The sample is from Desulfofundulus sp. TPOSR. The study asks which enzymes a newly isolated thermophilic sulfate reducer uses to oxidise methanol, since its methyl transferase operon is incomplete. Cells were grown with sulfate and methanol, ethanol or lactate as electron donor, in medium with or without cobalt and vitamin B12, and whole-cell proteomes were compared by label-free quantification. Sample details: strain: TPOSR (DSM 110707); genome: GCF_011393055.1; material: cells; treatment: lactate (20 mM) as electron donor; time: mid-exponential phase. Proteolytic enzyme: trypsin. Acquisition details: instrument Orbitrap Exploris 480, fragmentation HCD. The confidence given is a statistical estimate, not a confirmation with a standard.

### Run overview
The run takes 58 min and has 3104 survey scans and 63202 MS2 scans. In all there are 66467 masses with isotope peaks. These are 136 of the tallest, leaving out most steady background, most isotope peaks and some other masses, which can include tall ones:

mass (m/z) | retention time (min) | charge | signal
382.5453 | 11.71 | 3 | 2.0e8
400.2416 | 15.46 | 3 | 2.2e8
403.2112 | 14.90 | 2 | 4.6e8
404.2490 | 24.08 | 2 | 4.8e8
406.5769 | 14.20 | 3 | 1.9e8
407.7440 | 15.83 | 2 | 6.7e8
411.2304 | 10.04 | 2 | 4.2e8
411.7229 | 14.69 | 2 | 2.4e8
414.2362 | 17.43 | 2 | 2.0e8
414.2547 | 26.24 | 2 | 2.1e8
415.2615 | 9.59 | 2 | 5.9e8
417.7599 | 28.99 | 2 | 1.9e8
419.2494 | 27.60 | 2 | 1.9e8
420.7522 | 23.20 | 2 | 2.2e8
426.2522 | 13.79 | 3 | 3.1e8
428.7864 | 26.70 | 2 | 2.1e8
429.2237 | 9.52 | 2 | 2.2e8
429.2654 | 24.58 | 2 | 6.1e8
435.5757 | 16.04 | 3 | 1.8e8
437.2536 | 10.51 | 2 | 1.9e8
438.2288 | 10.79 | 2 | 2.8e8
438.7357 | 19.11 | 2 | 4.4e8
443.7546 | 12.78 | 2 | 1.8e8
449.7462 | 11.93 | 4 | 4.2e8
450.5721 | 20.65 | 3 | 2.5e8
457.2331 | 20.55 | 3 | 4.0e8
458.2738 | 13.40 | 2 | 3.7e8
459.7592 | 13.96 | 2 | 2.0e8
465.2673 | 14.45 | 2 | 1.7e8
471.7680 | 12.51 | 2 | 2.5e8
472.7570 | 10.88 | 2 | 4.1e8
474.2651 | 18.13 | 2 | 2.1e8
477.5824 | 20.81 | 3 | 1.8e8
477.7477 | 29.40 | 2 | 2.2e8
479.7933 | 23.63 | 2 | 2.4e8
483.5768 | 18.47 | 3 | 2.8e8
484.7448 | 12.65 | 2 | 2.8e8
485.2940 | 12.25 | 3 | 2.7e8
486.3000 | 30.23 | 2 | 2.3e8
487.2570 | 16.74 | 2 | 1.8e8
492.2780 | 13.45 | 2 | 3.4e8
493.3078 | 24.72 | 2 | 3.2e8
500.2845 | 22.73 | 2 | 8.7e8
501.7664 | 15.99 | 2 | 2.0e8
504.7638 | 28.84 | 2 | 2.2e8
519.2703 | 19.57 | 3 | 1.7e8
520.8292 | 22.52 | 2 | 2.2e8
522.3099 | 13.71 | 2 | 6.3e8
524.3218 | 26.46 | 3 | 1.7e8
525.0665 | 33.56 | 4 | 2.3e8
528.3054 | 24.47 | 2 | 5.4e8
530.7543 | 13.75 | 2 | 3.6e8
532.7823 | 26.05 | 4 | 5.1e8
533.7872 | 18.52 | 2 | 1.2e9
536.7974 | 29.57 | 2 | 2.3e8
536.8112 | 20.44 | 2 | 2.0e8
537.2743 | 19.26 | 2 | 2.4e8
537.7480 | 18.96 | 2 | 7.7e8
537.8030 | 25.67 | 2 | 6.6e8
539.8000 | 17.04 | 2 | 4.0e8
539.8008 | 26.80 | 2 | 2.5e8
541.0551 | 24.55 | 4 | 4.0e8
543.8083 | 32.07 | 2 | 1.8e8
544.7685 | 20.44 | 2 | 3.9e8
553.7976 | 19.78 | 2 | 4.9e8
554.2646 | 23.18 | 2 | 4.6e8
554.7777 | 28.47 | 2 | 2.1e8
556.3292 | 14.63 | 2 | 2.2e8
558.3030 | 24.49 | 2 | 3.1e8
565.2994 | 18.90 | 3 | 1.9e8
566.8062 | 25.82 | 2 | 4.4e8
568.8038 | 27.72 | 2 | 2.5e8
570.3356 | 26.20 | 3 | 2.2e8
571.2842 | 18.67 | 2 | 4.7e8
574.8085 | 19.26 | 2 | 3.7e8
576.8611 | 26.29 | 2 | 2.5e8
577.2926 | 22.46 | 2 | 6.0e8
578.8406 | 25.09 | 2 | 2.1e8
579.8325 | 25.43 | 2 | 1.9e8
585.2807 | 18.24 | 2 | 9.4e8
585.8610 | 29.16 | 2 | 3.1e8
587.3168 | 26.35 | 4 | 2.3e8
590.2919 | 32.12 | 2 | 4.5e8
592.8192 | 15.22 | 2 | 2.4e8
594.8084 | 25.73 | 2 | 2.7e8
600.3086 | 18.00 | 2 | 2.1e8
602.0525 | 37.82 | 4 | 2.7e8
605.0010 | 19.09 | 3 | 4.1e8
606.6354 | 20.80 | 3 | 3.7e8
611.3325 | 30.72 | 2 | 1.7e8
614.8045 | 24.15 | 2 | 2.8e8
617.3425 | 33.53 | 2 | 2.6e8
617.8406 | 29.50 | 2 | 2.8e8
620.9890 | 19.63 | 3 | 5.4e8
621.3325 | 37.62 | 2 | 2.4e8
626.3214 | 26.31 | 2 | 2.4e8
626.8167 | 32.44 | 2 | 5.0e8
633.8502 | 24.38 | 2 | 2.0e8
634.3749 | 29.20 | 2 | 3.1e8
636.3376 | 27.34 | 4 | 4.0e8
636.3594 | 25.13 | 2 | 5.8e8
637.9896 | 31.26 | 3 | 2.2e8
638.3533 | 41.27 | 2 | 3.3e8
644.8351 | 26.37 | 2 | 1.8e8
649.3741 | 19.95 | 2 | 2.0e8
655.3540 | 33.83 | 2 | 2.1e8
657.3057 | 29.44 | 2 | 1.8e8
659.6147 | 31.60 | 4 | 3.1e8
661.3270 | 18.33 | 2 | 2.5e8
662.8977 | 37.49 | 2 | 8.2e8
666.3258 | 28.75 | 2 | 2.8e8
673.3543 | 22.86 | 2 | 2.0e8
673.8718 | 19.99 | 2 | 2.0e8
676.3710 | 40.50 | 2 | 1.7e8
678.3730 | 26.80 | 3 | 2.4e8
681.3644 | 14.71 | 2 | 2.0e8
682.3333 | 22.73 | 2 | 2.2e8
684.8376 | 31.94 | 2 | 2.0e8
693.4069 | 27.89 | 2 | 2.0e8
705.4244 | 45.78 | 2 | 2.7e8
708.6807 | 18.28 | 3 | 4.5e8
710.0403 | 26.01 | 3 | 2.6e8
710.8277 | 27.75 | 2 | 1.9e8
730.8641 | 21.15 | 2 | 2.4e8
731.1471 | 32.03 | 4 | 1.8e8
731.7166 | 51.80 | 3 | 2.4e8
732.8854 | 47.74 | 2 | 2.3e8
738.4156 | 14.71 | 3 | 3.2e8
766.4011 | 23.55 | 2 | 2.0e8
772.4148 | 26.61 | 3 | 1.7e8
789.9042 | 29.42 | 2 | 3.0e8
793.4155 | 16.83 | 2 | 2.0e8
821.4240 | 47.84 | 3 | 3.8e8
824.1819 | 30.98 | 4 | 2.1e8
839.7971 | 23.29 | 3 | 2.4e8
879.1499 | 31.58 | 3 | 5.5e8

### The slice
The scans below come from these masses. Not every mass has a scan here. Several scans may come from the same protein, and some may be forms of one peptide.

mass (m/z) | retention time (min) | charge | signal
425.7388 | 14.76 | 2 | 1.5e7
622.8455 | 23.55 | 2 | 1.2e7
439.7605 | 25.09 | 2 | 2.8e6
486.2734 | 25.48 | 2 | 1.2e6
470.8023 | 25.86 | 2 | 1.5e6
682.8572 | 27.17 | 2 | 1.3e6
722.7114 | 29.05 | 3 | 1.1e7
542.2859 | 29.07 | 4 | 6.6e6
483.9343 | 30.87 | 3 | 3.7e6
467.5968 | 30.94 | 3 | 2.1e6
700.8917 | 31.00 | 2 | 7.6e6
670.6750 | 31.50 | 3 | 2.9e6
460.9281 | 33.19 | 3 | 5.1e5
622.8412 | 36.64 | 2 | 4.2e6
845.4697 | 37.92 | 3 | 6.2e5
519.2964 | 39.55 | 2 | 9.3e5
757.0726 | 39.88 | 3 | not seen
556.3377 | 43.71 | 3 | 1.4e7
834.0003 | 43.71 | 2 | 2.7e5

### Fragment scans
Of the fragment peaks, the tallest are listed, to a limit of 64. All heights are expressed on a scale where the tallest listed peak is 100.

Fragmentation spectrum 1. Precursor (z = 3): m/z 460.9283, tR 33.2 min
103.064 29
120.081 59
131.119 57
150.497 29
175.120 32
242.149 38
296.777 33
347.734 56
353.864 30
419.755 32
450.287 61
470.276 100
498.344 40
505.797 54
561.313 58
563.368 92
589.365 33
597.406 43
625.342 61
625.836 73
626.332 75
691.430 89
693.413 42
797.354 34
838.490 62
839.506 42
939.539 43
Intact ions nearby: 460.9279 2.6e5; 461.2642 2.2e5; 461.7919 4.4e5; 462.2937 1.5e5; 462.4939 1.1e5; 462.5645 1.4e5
Best match: LQEATFQLFKR
P(correct): 99%
Ion assignments: {"y7^2": 470.276, "y4": 563.368, "y5": 691.430, "y10-17^2 13C": 626.332, "y10-17^2": 625.836, "y6": 838.490, "y10-18^2": 625.342, "y3": 450.287, "Imm-F": 120.081, "y9-18^2": 561.313, "y8^2": 505.797, "y7": 939.539, "b2": 242.149, "y6^2": 419.755, "y1": 175.120}

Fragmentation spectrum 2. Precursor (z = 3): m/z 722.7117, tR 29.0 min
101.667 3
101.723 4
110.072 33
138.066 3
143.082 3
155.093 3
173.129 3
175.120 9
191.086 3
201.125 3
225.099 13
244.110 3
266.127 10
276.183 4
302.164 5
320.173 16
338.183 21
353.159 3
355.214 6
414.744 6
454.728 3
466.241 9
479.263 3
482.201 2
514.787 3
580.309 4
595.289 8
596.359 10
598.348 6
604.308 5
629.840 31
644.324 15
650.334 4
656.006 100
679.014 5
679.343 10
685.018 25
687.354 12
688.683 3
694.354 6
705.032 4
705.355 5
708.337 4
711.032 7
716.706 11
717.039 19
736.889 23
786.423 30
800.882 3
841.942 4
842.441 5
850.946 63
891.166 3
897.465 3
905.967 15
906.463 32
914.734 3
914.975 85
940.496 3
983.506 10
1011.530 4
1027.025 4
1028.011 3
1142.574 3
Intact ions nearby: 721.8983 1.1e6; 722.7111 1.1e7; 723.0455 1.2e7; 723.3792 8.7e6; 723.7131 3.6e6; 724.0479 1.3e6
Best match: LSHQEVVDVMAENVGNLRR
P(correct): 99%
Ion assignments: {"y17^3": 656.006, "y16^2": 914.975, "y15^2": 850.946, "Imm-H": 110.072, "y16-17^2": 906.463, "y11^2": 629.840, "y14^2": 786.423, "y18^3": 685.018, "y13^2": 736.889, "b3": 338.183, "prec-17^3": 717.039, "b3-18": 320.173, "y16-18^2": 905.967, "int. SH": 225.099, "y12^2": 687.354, "prec-18^3": 716.706, "y17^2": 983.506, "int. HQ": 266.127, "b4": 466.241, "y1": 175.120, "b5": 595.289, "y7^2": 414.744, "y5-17": 598.348, "b6": 694.354, "y15-18^2 13C": 842.441, "y18^2": 1027.025, "y15-18^2": 841.942, "y9-17": 1011.530, "y10^2": 580.309, "b2": 201.125, "y9^2": 514.787, "y10-17": 1142.574, "y8^2": 479.263, "y8-17": 940.496, "b8^2": 454.728, "a2": 173.129, "int. SHQ": 353.159, "int. SHQE": 482.201}

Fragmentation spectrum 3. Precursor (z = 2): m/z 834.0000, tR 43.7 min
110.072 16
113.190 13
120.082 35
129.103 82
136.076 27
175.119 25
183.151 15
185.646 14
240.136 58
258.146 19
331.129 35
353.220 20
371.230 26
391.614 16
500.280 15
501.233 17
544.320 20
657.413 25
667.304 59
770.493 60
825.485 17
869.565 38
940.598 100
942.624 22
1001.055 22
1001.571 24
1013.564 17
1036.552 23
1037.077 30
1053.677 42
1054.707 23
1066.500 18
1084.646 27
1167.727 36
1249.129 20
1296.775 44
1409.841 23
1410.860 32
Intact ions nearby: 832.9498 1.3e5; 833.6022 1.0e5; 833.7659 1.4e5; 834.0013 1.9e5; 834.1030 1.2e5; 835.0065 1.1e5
Best match: EKLENLAVLLQGALR
P(correct): 99%
Ion assignments: {"y9": 940.598, "y7": 770.493, "b2-18": 240.136, "y12": 1296.775, "y10": 1053.677, "y8": 869.565, "y11": 1167.727, "b3": 371.230, "y1": 175.119, "y6": 657.413, "y13": 1409.841, "y5": 544.320, "b3-18": 353.220, "b2": 258.146, "prec-17^2": 825.485, "b4": 500.280}

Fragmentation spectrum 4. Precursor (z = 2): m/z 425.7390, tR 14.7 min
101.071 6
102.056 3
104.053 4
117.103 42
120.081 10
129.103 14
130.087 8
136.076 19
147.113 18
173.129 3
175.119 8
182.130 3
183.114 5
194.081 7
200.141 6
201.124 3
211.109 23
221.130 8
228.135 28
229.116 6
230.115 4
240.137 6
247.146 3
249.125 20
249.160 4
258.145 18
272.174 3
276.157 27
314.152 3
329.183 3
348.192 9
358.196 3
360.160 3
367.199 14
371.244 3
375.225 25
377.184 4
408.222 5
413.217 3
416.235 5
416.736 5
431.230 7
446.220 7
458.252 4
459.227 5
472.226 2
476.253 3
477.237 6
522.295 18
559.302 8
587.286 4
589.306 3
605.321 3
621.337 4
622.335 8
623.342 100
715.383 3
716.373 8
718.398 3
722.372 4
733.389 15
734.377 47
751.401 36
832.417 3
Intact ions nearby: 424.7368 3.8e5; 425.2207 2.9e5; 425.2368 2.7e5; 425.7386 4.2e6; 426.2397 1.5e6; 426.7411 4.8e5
Best match: VQTFVEK
P(correct): 99%
Ion assignments: {"y5": 623.342, "y6-17": 734.377, "y6": 751.401, "b2": 228.135, "y2": 276.157, "y3": 375.225, "b2-17": 211.109, "int. TF": 249.125, "y1": 147.113, "y4": 522.295, "y2-18": 258.145, "y6-18": 733.389, "y6-18^2": 367.199, "y1-18": 129.103, "Imm-F": 120.081, "int. TFV": 348.192, "y1-17": 130.087, "int. TF-28": 221.130, "a2": 200.141, "int. TFVE": 477.237, "Imm-Q": 101.071, "b4-17": 459.227, "prec-18^2": 416.736, "int. QT": 230.115, "int. QTF": 377.184, "b3": 329.183, "b4": 476.253, "Imm-E": 102.056, "y3-17": 358.196, "int. FV": 247.146}

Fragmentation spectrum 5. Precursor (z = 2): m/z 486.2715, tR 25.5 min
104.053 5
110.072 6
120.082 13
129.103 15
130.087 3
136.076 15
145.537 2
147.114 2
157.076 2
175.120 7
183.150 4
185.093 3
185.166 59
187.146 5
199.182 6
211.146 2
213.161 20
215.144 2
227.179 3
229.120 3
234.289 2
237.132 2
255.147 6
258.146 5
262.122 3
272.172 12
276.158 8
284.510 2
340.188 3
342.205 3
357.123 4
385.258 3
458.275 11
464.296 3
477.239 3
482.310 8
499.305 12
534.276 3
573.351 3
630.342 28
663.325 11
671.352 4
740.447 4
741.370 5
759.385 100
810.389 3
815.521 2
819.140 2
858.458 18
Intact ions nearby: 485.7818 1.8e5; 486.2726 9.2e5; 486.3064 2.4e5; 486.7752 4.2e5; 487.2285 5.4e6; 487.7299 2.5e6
Best match: LVEMNLPR
P(correct): 99%
Ion assignments: {"y6": 759.385, "a2": 185.166, "y5": 630.342, "b2": 213.161, "y7": 858.458, "y4": 499.305, "y2": 272.172, "y1": 175.120, "y2-17": 255.147, "Imm-M": 104.053, "y6-18": 741.370, "int. LP-28": 183.150, "b3": 342.205, "int. VE": 229.120, "y3": 385.258, "int. LP": 211.146}

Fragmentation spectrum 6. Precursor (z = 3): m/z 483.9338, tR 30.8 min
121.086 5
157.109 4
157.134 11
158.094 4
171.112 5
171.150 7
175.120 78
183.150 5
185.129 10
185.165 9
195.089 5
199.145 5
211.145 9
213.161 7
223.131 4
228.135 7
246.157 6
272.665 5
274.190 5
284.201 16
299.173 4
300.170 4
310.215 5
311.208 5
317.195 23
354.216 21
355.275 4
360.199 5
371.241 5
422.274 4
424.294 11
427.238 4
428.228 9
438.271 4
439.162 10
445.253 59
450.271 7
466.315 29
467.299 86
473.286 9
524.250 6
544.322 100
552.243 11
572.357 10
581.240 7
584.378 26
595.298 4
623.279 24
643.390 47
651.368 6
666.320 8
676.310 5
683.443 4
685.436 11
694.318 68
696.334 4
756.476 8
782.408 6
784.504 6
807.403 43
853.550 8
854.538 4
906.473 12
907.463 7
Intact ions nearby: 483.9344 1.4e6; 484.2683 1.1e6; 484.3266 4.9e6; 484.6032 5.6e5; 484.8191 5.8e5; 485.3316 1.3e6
Best match: unidentified

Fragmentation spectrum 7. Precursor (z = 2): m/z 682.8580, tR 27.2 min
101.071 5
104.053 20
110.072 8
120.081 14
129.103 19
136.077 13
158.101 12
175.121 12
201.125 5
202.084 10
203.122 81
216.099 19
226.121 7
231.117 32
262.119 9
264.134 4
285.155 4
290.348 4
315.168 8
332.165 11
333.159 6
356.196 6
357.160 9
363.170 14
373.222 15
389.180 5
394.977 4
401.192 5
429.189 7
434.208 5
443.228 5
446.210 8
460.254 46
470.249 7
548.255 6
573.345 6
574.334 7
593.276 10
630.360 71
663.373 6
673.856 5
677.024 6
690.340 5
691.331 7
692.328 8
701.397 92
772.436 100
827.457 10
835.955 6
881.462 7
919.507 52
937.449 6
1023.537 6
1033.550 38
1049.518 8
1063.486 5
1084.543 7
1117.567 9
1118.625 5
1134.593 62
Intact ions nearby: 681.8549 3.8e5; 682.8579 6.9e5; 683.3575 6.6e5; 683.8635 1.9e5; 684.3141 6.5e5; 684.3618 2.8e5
Best match: MVTNFAAGISPTR
P(correct): 99%
Ion assignments: {"y8": 772.436, "y7": 701.397, "a2": 203.122, "y6": 630.360, "y11": 1134.593, "y9": 919.507, "y4": 460.254, "y10": 1033.550, "b2": 231.117, "Imm-M": 104.053, "int. TN": 216.099, "y3": 373.222, "Imm-F": 120.081, "int. TNF": 363.170, "y1": 175.121, "b3": 332.165, "b5": 593.276, "y11-17": 1117.567, "int. NF": 262.119, "int. VTN": 315.168, "b4": 446.210, "y5": 573.345, "int. NFA": 333.159, "y3-17": 356.196, "y4-17": 443.228, "int. TNFA": 434.208, "int. VT": 201.125, "prec-18^2": 673.856}

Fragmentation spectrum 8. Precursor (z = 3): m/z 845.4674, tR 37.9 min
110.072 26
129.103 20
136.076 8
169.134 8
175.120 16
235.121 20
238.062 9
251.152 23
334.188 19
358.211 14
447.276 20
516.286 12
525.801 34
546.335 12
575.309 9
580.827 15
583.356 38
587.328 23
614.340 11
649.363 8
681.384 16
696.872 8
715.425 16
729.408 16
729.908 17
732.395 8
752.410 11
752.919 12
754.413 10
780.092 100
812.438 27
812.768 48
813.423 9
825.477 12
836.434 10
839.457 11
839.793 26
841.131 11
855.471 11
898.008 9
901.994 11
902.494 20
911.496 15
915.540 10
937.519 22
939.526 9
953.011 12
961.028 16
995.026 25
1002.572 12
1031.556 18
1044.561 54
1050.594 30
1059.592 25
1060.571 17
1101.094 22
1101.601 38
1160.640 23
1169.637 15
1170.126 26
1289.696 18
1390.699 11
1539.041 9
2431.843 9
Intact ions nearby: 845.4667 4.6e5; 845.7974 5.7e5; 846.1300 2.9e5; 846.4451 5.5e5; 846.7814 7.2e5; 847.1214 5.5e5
Best match: VPHLVDAIADLTETGSSLKANNLR
P(correct): 90%
Ion assignments: {"y20^2": 1044.561, "y23^3 13C": 812.768, "y21^2 13C": 1101.601, "y23^3": 812.438, "prec-17^3": 839.793, "Imm-H": 110.072, "y19^2": 995.026, "y10": 1059.592, "y5": 587.328, "y11": 1160.640, "int. HL": 251.152, "y18^2": 937.519, "y21^2": 1101.094, "y17^2 13C": 902.494, "b4": 447.276, "int. PH": 235.121, "b3": 334.188, "b10": 1031.556, "y12": 1289.696, "y1": 175.120, "y6": 715.425, "y11^2": 580.827, "y22^2": 1169.637, "y6^2": 358.211, "b5": 546.335, "y4": 516.286, "y9": 1002.572, "y17^2": 901.994, "y14^2": 752.410, "b12-18^2": 614.340, "prec-18^3": 839.457, "y16-18^2": 836.434, "y8": 915.540, "a2": 169.134, "b7": 732.395}

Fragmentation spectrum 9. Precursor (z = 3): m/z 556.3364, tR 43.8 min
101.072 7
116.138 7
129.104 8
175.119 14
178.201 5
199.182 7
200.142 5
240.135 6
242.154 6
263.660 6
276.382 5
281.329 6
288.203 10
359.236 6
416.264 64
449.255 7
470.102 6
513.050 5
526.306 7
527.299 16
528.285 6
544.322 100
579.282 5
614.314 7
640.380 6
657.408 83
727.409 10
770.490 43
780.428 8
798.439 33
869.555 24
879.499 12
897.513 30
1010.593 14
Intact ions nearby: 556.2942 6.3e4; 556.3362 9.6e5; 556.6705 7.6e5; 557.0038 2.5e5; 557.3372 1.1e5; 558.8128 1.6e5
The same neutral mass as scan 3, in a different charge state and at about the same time. The peaks in common include that scan's y1, y5, y6, y7 and y8.
Best match: EKLENLAVLLQGALR
P(correct): 99%
Ion assignments: {"y5": 544.322, "y6": 657.408, "y4": 416.264, "y7": 770.490, "b7": 798.439, "b8": 897.513, "y8": 869.555, "y5-17": 527.299, "b9": 1010.593, "y1": 175.119, "b8-18": 879.499, "b6": 727.409, "y2": 288.203, "b7-18": 780.428, "b5": 614.314, "b8^2": 449.255, "Imm-Q": 101.072, "y3": 359.236, "y6-17": 640.380, "b2-18": 240.135}

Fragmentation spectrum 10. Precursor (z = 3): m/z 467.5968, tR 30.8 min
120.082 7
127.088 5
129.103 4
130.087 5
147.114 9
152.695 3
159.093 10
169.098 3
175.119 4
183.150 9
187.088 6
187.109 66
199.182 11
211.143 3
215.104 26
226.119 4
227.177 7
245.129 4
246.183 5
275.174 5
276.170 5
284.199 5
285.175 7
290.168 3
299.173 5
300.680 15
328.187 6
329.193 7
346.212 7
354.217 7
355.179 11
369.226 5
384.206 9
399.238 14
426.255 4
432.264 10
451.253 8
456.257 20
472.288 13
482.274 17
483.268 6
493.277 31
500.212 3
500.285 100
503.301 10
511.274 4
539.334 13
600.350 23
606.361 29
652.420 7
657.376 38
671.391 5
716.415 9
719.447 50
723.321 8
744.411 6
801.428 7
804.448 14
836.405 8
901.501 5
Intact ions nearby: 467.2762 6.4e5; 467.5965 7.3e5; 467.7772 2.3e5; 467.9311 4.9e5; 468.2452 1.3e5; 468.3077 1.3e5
Best match: RLETPFGPAWVK
P(correct): 99%
Ion assignments: {"b4": 500.285, "y6": 657.376, "y5": 600.350, "b4-18": 482.274, "y5^2": 300.680, "b3": 399.238, "y7": 804.448, "a4": 472.288, "int. PAW": 355.179, "Imm-W": 159.093, "y3": 432.264, "y4": 503.301, "y1": 147.114, "a6": 716.415, "y8^2": 451.253, "Imm-F": 120.082, "b7": 801.428, "y6^2": 329.193, "b6": 744.411, "b2-17^2": 127.088, "y8": 901.501, "b5^2": 299.173, "y1-17": 130.087, "y2": 246.183, "int. GPA": 226.119, "int. PF": 245.129, "y1-18": 129.103, "b5-18^2": 290.168, "int. PA": 169.098}
Likely co-fragmented peptide: DVLIFAGAK/2 at m/z 467.28, with b2 215.104, y3 275.174, b3 328.187, y4 346.212, y5 493.277, y6 606.361, y7 719.447

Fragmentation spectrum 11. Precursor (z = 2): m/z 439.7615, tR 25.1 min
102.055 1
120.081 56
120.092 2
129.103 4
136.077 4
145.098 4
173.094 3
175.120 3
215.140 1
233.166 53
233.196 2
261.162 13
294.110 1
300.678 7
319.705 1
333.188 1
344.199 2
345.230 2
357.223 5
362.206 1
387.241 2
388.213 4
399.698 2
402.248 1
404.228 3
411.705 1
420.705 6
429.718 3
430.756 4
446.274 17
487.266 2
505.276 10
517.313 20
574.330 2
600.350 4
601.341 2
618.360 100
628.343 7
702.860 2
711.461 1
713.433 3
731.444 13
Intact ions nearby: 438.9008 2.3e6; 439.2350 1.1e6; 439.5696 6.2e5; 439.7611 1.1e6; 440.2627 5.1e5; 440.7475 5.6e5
Best match: FLTATGRL
P(correct): 99%
Ion assignments: {"y6": 618.360, "Imm-F": 120.081, "a2": 233.166, "y5": 517.313, "y4": 446.274, "b2": 261.162, "y7": 731.444, "y6-18^2": 300.678, "y7-18^2": 357.223, "int. TA-28": 145.098, "y6-18": 600.350, "prec-18^2": 430.756, "y7-18": 713.433, "int. TA": 173.094, "y6-17": 601.341, "b3-18": 344.199, "y3": 345.230, "b3": 362.206, "int. LT": 215.140}

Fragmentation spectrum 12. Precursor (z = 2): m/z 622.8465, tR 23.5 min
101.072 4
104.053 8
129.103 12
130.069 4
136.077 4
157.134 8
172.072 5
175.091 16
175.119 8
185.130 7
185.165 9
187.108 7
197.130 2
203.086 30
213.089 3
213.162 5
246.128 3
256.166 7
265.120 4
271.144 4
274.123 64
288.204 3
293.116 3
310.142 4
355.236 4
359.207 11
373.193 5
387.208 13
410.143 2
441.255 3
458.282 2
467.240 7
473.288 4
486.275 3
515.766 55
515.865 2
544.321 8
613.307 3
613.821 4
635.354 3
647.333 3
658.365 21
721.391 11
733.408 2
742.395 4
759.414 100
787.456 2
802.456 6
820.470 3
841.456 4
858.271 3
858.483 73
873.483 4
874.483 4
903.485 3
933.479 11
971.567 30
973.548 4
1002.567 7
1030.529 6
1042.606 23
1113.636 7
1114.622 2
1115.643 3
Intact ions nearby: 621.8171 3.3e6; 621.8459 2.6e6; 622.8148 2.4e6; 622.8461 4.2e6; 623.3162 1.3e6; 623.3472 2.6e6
Best match: MAALVTNANAIR
P(correct): 99%
Ion assignments: {"y7": 759.414, "y8": 858.483, "b3": 274.123, "b2": 203.086, "y9": 971.567, "y10": 1042.606, "y6": 658.365, "a2": 175.091, "b4": 387.208, "int. LV-28": 185.165, "y1": 175.119, "y5": 544.321, "Imm-M": 104.053, "int. AL-28": 157.134, "y11": 1113.636, "int. AL": 185.130, "int. AAL": 256.166, "int. LV": 213.162, "y8-17": 841.456, "y4": 473.288, "int. AALV": 355.236, "b5": 486.275, "a3": 246.128, "y2": 288.204, "a5": 458.282}

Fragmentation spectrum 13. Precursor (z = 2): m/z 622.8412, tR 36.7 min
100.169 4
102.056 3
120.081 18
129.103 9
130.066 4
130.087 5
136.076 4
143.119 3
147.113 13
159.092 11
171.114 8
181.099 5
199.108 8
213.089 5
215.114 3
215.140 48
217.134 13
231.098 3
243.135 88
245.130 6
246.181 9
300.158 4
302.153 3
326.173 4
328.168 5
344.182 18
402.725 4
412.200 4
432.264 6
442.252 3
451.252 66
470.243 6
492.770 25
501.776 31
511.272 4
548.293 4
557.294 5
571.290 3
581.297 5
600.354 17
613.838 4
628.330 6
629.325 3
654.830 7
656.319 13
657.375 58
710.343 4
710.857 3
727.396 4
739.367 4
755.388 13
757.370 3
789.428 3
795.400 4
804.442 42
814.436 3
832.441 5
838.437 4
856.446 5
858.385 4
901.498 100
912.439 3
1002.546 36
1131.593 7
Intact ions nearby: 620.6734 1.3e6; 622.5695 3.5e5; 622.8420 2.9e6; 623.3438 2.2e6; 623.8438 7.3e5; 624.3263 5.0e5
Compared with scan 10, the neutral mass is about 156.10 Da lighter. The peaks in common include that scan's y1, y2, y3, y5, y6, y7, y8 and y8^2. Shifted by that mass: that scan's b3 to 243.135 (b2 here), b4 to 344.182 (b3 here).
Best match: LETPFGPAWVK
P(correct): 99%
Ion assignments: {"y8": 901.498, "b2": 243.135, "y8^2": 451.252, "y6": 657.375, "a2": 215.140, "y7": 804.442, "y9": 1002.546, "y9^2": 501.776, "y9-18^2": 492.770, "Imm-F": 120.081, "b3": 344.182, "y5": 600.354, "y1": 147.113, "int. PFGPAW": 656.319, "int. PF-28": 217.134, "Imm-W": 159.092, "y2": 246.181, "y1-18": 129.103, "int. TP": 199.108, "int. TP-28": 171.114, "y10": 1131.593, "int. PFGPA": 470.243, "int. PF": 245.130, "y3": 432.264, "int. TP-18": 181.099, "y1-17": 130.087, "int. ET-18": 213.089, "y10-18^2": 557.294, "b3-18": 326.173, "int. GPAW": 412.200, "prec-18^2": 613.838, "b8-18": 795.400, "y7^2": 402.725, "Imm-E": 102.056, "int. PFG": 302.153, "int. ET": 231.098}

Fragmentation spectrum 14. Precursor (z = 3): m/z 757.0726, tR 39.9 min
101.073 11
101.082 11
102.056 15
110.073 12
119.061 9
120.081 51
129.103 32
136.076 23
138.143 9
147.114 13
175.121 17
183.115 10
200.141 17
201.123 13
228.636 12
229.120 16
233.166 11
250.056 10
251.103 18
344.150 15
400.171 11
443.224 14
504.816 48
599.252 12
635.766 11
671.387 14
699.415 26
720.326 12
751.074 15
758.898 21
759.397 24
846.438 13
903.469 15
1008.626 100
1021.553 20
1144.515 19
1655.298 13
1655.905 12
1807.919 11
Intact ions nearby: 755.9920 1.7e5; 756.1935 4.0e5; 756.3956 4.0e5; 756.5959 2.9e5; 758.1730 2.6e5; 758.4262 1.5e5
Best match: no confident match

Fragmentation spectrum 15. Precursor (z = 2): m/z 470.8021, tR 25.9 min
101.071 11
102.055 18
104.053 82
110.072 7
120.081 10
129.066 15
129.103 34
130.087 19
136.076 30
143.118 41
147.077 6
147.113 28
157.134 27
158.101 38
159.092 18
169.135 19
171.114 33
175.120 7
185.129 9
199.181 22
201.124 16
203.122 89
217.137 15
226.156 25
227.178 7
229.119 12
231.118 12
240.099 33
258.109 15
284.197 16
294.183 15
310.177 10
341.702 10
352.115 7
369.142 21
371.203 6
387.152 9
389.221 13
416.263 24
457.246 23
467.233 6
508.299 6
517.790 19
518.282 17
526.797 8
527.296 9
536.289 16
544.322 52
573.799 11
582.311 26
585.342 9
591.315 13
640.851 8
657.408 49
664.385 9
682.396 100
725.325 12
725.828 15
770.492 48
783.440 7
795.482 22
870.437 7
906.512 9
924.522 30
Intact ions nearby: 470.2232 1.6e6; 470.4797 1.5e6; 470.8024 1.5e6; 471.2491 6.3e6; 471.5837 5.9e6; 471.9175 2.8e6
Relative to scan 3, the neutral mass is about 726.40 Da lighter. Shared peaks include that scan's y1, y5, y6 and y7.
Best match: AVLLQGALR
P(correct): 99%
Ion assignments: {"y5": 544.322, "y6": 657.408, "y7": 770.492, "a2": 143.118, "b2": 171.114, "y4": 416.263, "b3": 284.197, "Imm-Q": 101.071, "y5-17": 527.296, "y1": 175.120}

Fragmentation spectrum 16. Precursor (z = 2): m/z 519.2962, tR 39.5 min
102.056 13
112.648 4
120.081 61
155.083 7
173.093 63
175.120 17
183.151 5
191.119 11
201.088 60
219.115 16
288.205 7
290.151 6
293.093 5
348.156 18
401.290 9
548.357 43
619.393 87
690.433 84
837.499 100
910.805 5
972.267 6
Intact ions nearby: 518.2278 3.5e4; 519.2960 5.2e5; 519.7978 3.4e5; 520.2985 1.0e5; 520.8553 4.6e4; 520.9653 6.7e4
Best match: AEFAAFLLR
P(correct): 99%
Ion assignments: {"y7": 837.499, "y5": 619.393, "y6": 690.433, "a2": 173.093, "Imm-F": 120.081, "b2": 201.088, "y4": 548.357, "b3": 348.156, "y1": 175.120, "int. FA": 219.115, "Imm-E": 102.056, "int. FA-28": 191.119, "y3": 401.290, "y2": 288.205, "int. FAA": 290.151}

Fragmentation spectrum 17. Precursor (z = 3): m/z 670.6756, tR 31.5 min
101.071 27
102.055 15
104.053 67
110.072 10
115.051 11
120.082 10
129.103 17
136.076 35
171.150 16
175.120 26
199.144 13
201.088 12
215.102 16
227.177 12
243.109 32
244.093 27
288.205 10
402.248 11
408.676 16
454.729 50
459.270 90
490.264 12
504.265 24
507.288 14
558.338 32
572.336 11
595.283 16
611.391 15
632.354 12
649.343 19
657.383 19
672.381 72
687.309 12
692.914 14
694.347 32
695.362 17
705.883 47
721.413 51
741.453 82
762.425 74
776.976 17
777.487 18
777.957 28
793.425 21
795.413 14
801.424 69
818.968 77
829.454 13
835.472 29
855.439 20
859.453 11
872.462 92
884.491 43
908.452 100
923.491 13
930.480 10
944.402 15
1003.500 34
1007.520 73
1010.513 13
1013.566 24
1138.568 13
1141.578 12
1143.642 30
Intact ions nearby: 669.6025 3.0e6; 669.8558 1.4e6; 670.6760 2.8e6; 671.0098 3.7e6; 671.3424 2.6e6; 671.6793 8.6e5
Compared with scan 2, this peptide measures about 156.11 Da lighter. Shared peaks include that scan's b5, b8^2 and y1.
Best match: LSHQEVVDVMAENVGNLR
P(correct): 99%
Ion assignments: {"b8": 908.452, "y8": 872.462, "y4": 459.270, "b9": 1007.520, "y6": 672.381, "y7": 801.424, "Imm-M": 104.053, "b8^2": 454.729, "y9": 1003.500, "y5": 558.338, "int. EN": 244.093, "Imm-Q": 101.071, "y1": 175.120, "b9^2": 504.265, "b7": 793.425, "y8-17": 855.439, "int. VD": 215.102, "b5": 595.283, "int. VV-28": 171.150, "Imm-E": 102.055, "int. VV": 199.144, "b10": 1138.568, "int. AE": 201.088, "y3": 402.248, "Imm-H": 110.072, "y2": 288.205}

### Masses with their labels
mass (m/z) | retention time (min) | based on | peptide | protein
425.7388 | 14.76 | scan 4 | VQTFVEK | Probable 6-oxopurine nucleoside phosphorylase (A0A1M6EJX7)
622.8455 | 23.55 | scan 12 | MAALVTNANAIR | Chaperonin GroEL (HSP60 family) (A0A1M6AB89)
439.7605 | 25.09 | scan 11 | FLTATGRL | S-layer homology domain-containing protein (A0A1M6LQ64)
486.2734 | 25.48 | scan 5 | LVEMNLPR | RNA polymerase sigma factor (A0A1M6HDQ1)
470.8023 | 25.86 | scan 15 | AVLLQGALR | hisG
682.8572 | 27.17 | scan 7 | MVTNFAAGISPTR | Probable 6-oxopurine nucleoside phosphorylase (A0A1M6EJX7)
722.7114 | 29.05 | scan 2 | LSHQEVVDVMAENVGNLRR | Probable 6-oxopurine nucleoside phosphorylase (A0A1M6EJX7)
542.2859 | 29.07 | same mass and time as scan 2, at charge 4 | LSHQEVVDVMAENVGNLRR | Probable 6-oxopurine nucleoside phosphorylase (A0A1M6EJX7)
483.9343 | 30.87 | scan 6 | unknown | -
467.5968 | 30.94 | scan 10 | RLETPFGPAWVK | Probable 6-oxopurine nucleoside phosphorylase (A0A1M6EJX7)
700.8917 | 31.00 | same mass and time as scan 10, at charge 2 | RLETPFGPAWVK | Probable 6-oxopurine nucleoside phosphorylase (A0A1M6EJX7)
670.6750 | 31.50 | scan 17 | LSHQEVVDVMAENVGNLR | Probable 6-oxopurine nucleoside phosphorylase (A0A1M6EJX7)
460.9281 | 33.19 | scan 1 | LQEATFQLFKR | hisG
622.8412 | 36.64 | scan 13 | LETPFGPAWVK | Probable 6-oxopurine nucleoside phosphorylase (A0A1M6EJX7)
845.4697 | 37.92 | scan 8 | VPHLVDAIADLTETGSSLKANNLR | hisG
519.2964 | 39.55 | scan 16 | AEFAAFLLR | S-layer homology domain-containing protein (A0A1M6LQ64)
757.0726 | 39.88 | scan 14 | unknown | -
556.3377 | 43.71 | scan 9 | EKLENLAVLLQGALR | hisG
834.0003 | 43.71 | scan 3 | EKLENLAVLLQGALR | hisG

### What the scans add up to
- Scans 1 and 8: 2 peptides of ATP phosphoribosyltransferase (hisG, A0A6N7ITV0, Desulfofundulus thermobenzoicus). These scans cover residues 12-22 and 150-173 of its 289 residues.
- Scans 2, 4, 7, 10, 13 and 17: 6 peptides of Probable 6-oxopurine nucleoside phosphorylase (SAMN02745219_01221, A0A1M6EJX7, Desulfofundulus thermosubterraneus). These scans cover residues 25-36, 111-117 and 201-232 of its 260 residues.
- Scans 3, 9 and 15: 2 peptides of ATP phosphoribosyltransferase (hisG, A0A1M6IHE6, Desulfofundulus thermosubterraneus). These scans cover residues 199-213 of its 289 residues.
- Scans 11 and 16: 2 peptides of S-layer homology domain-containing protein (SAMN02745219_03213, A0A1M6LQ64, Desulfofundulus thermosubterraneus). These scans cover residues 652-660 and 793-800 of its 800 residues.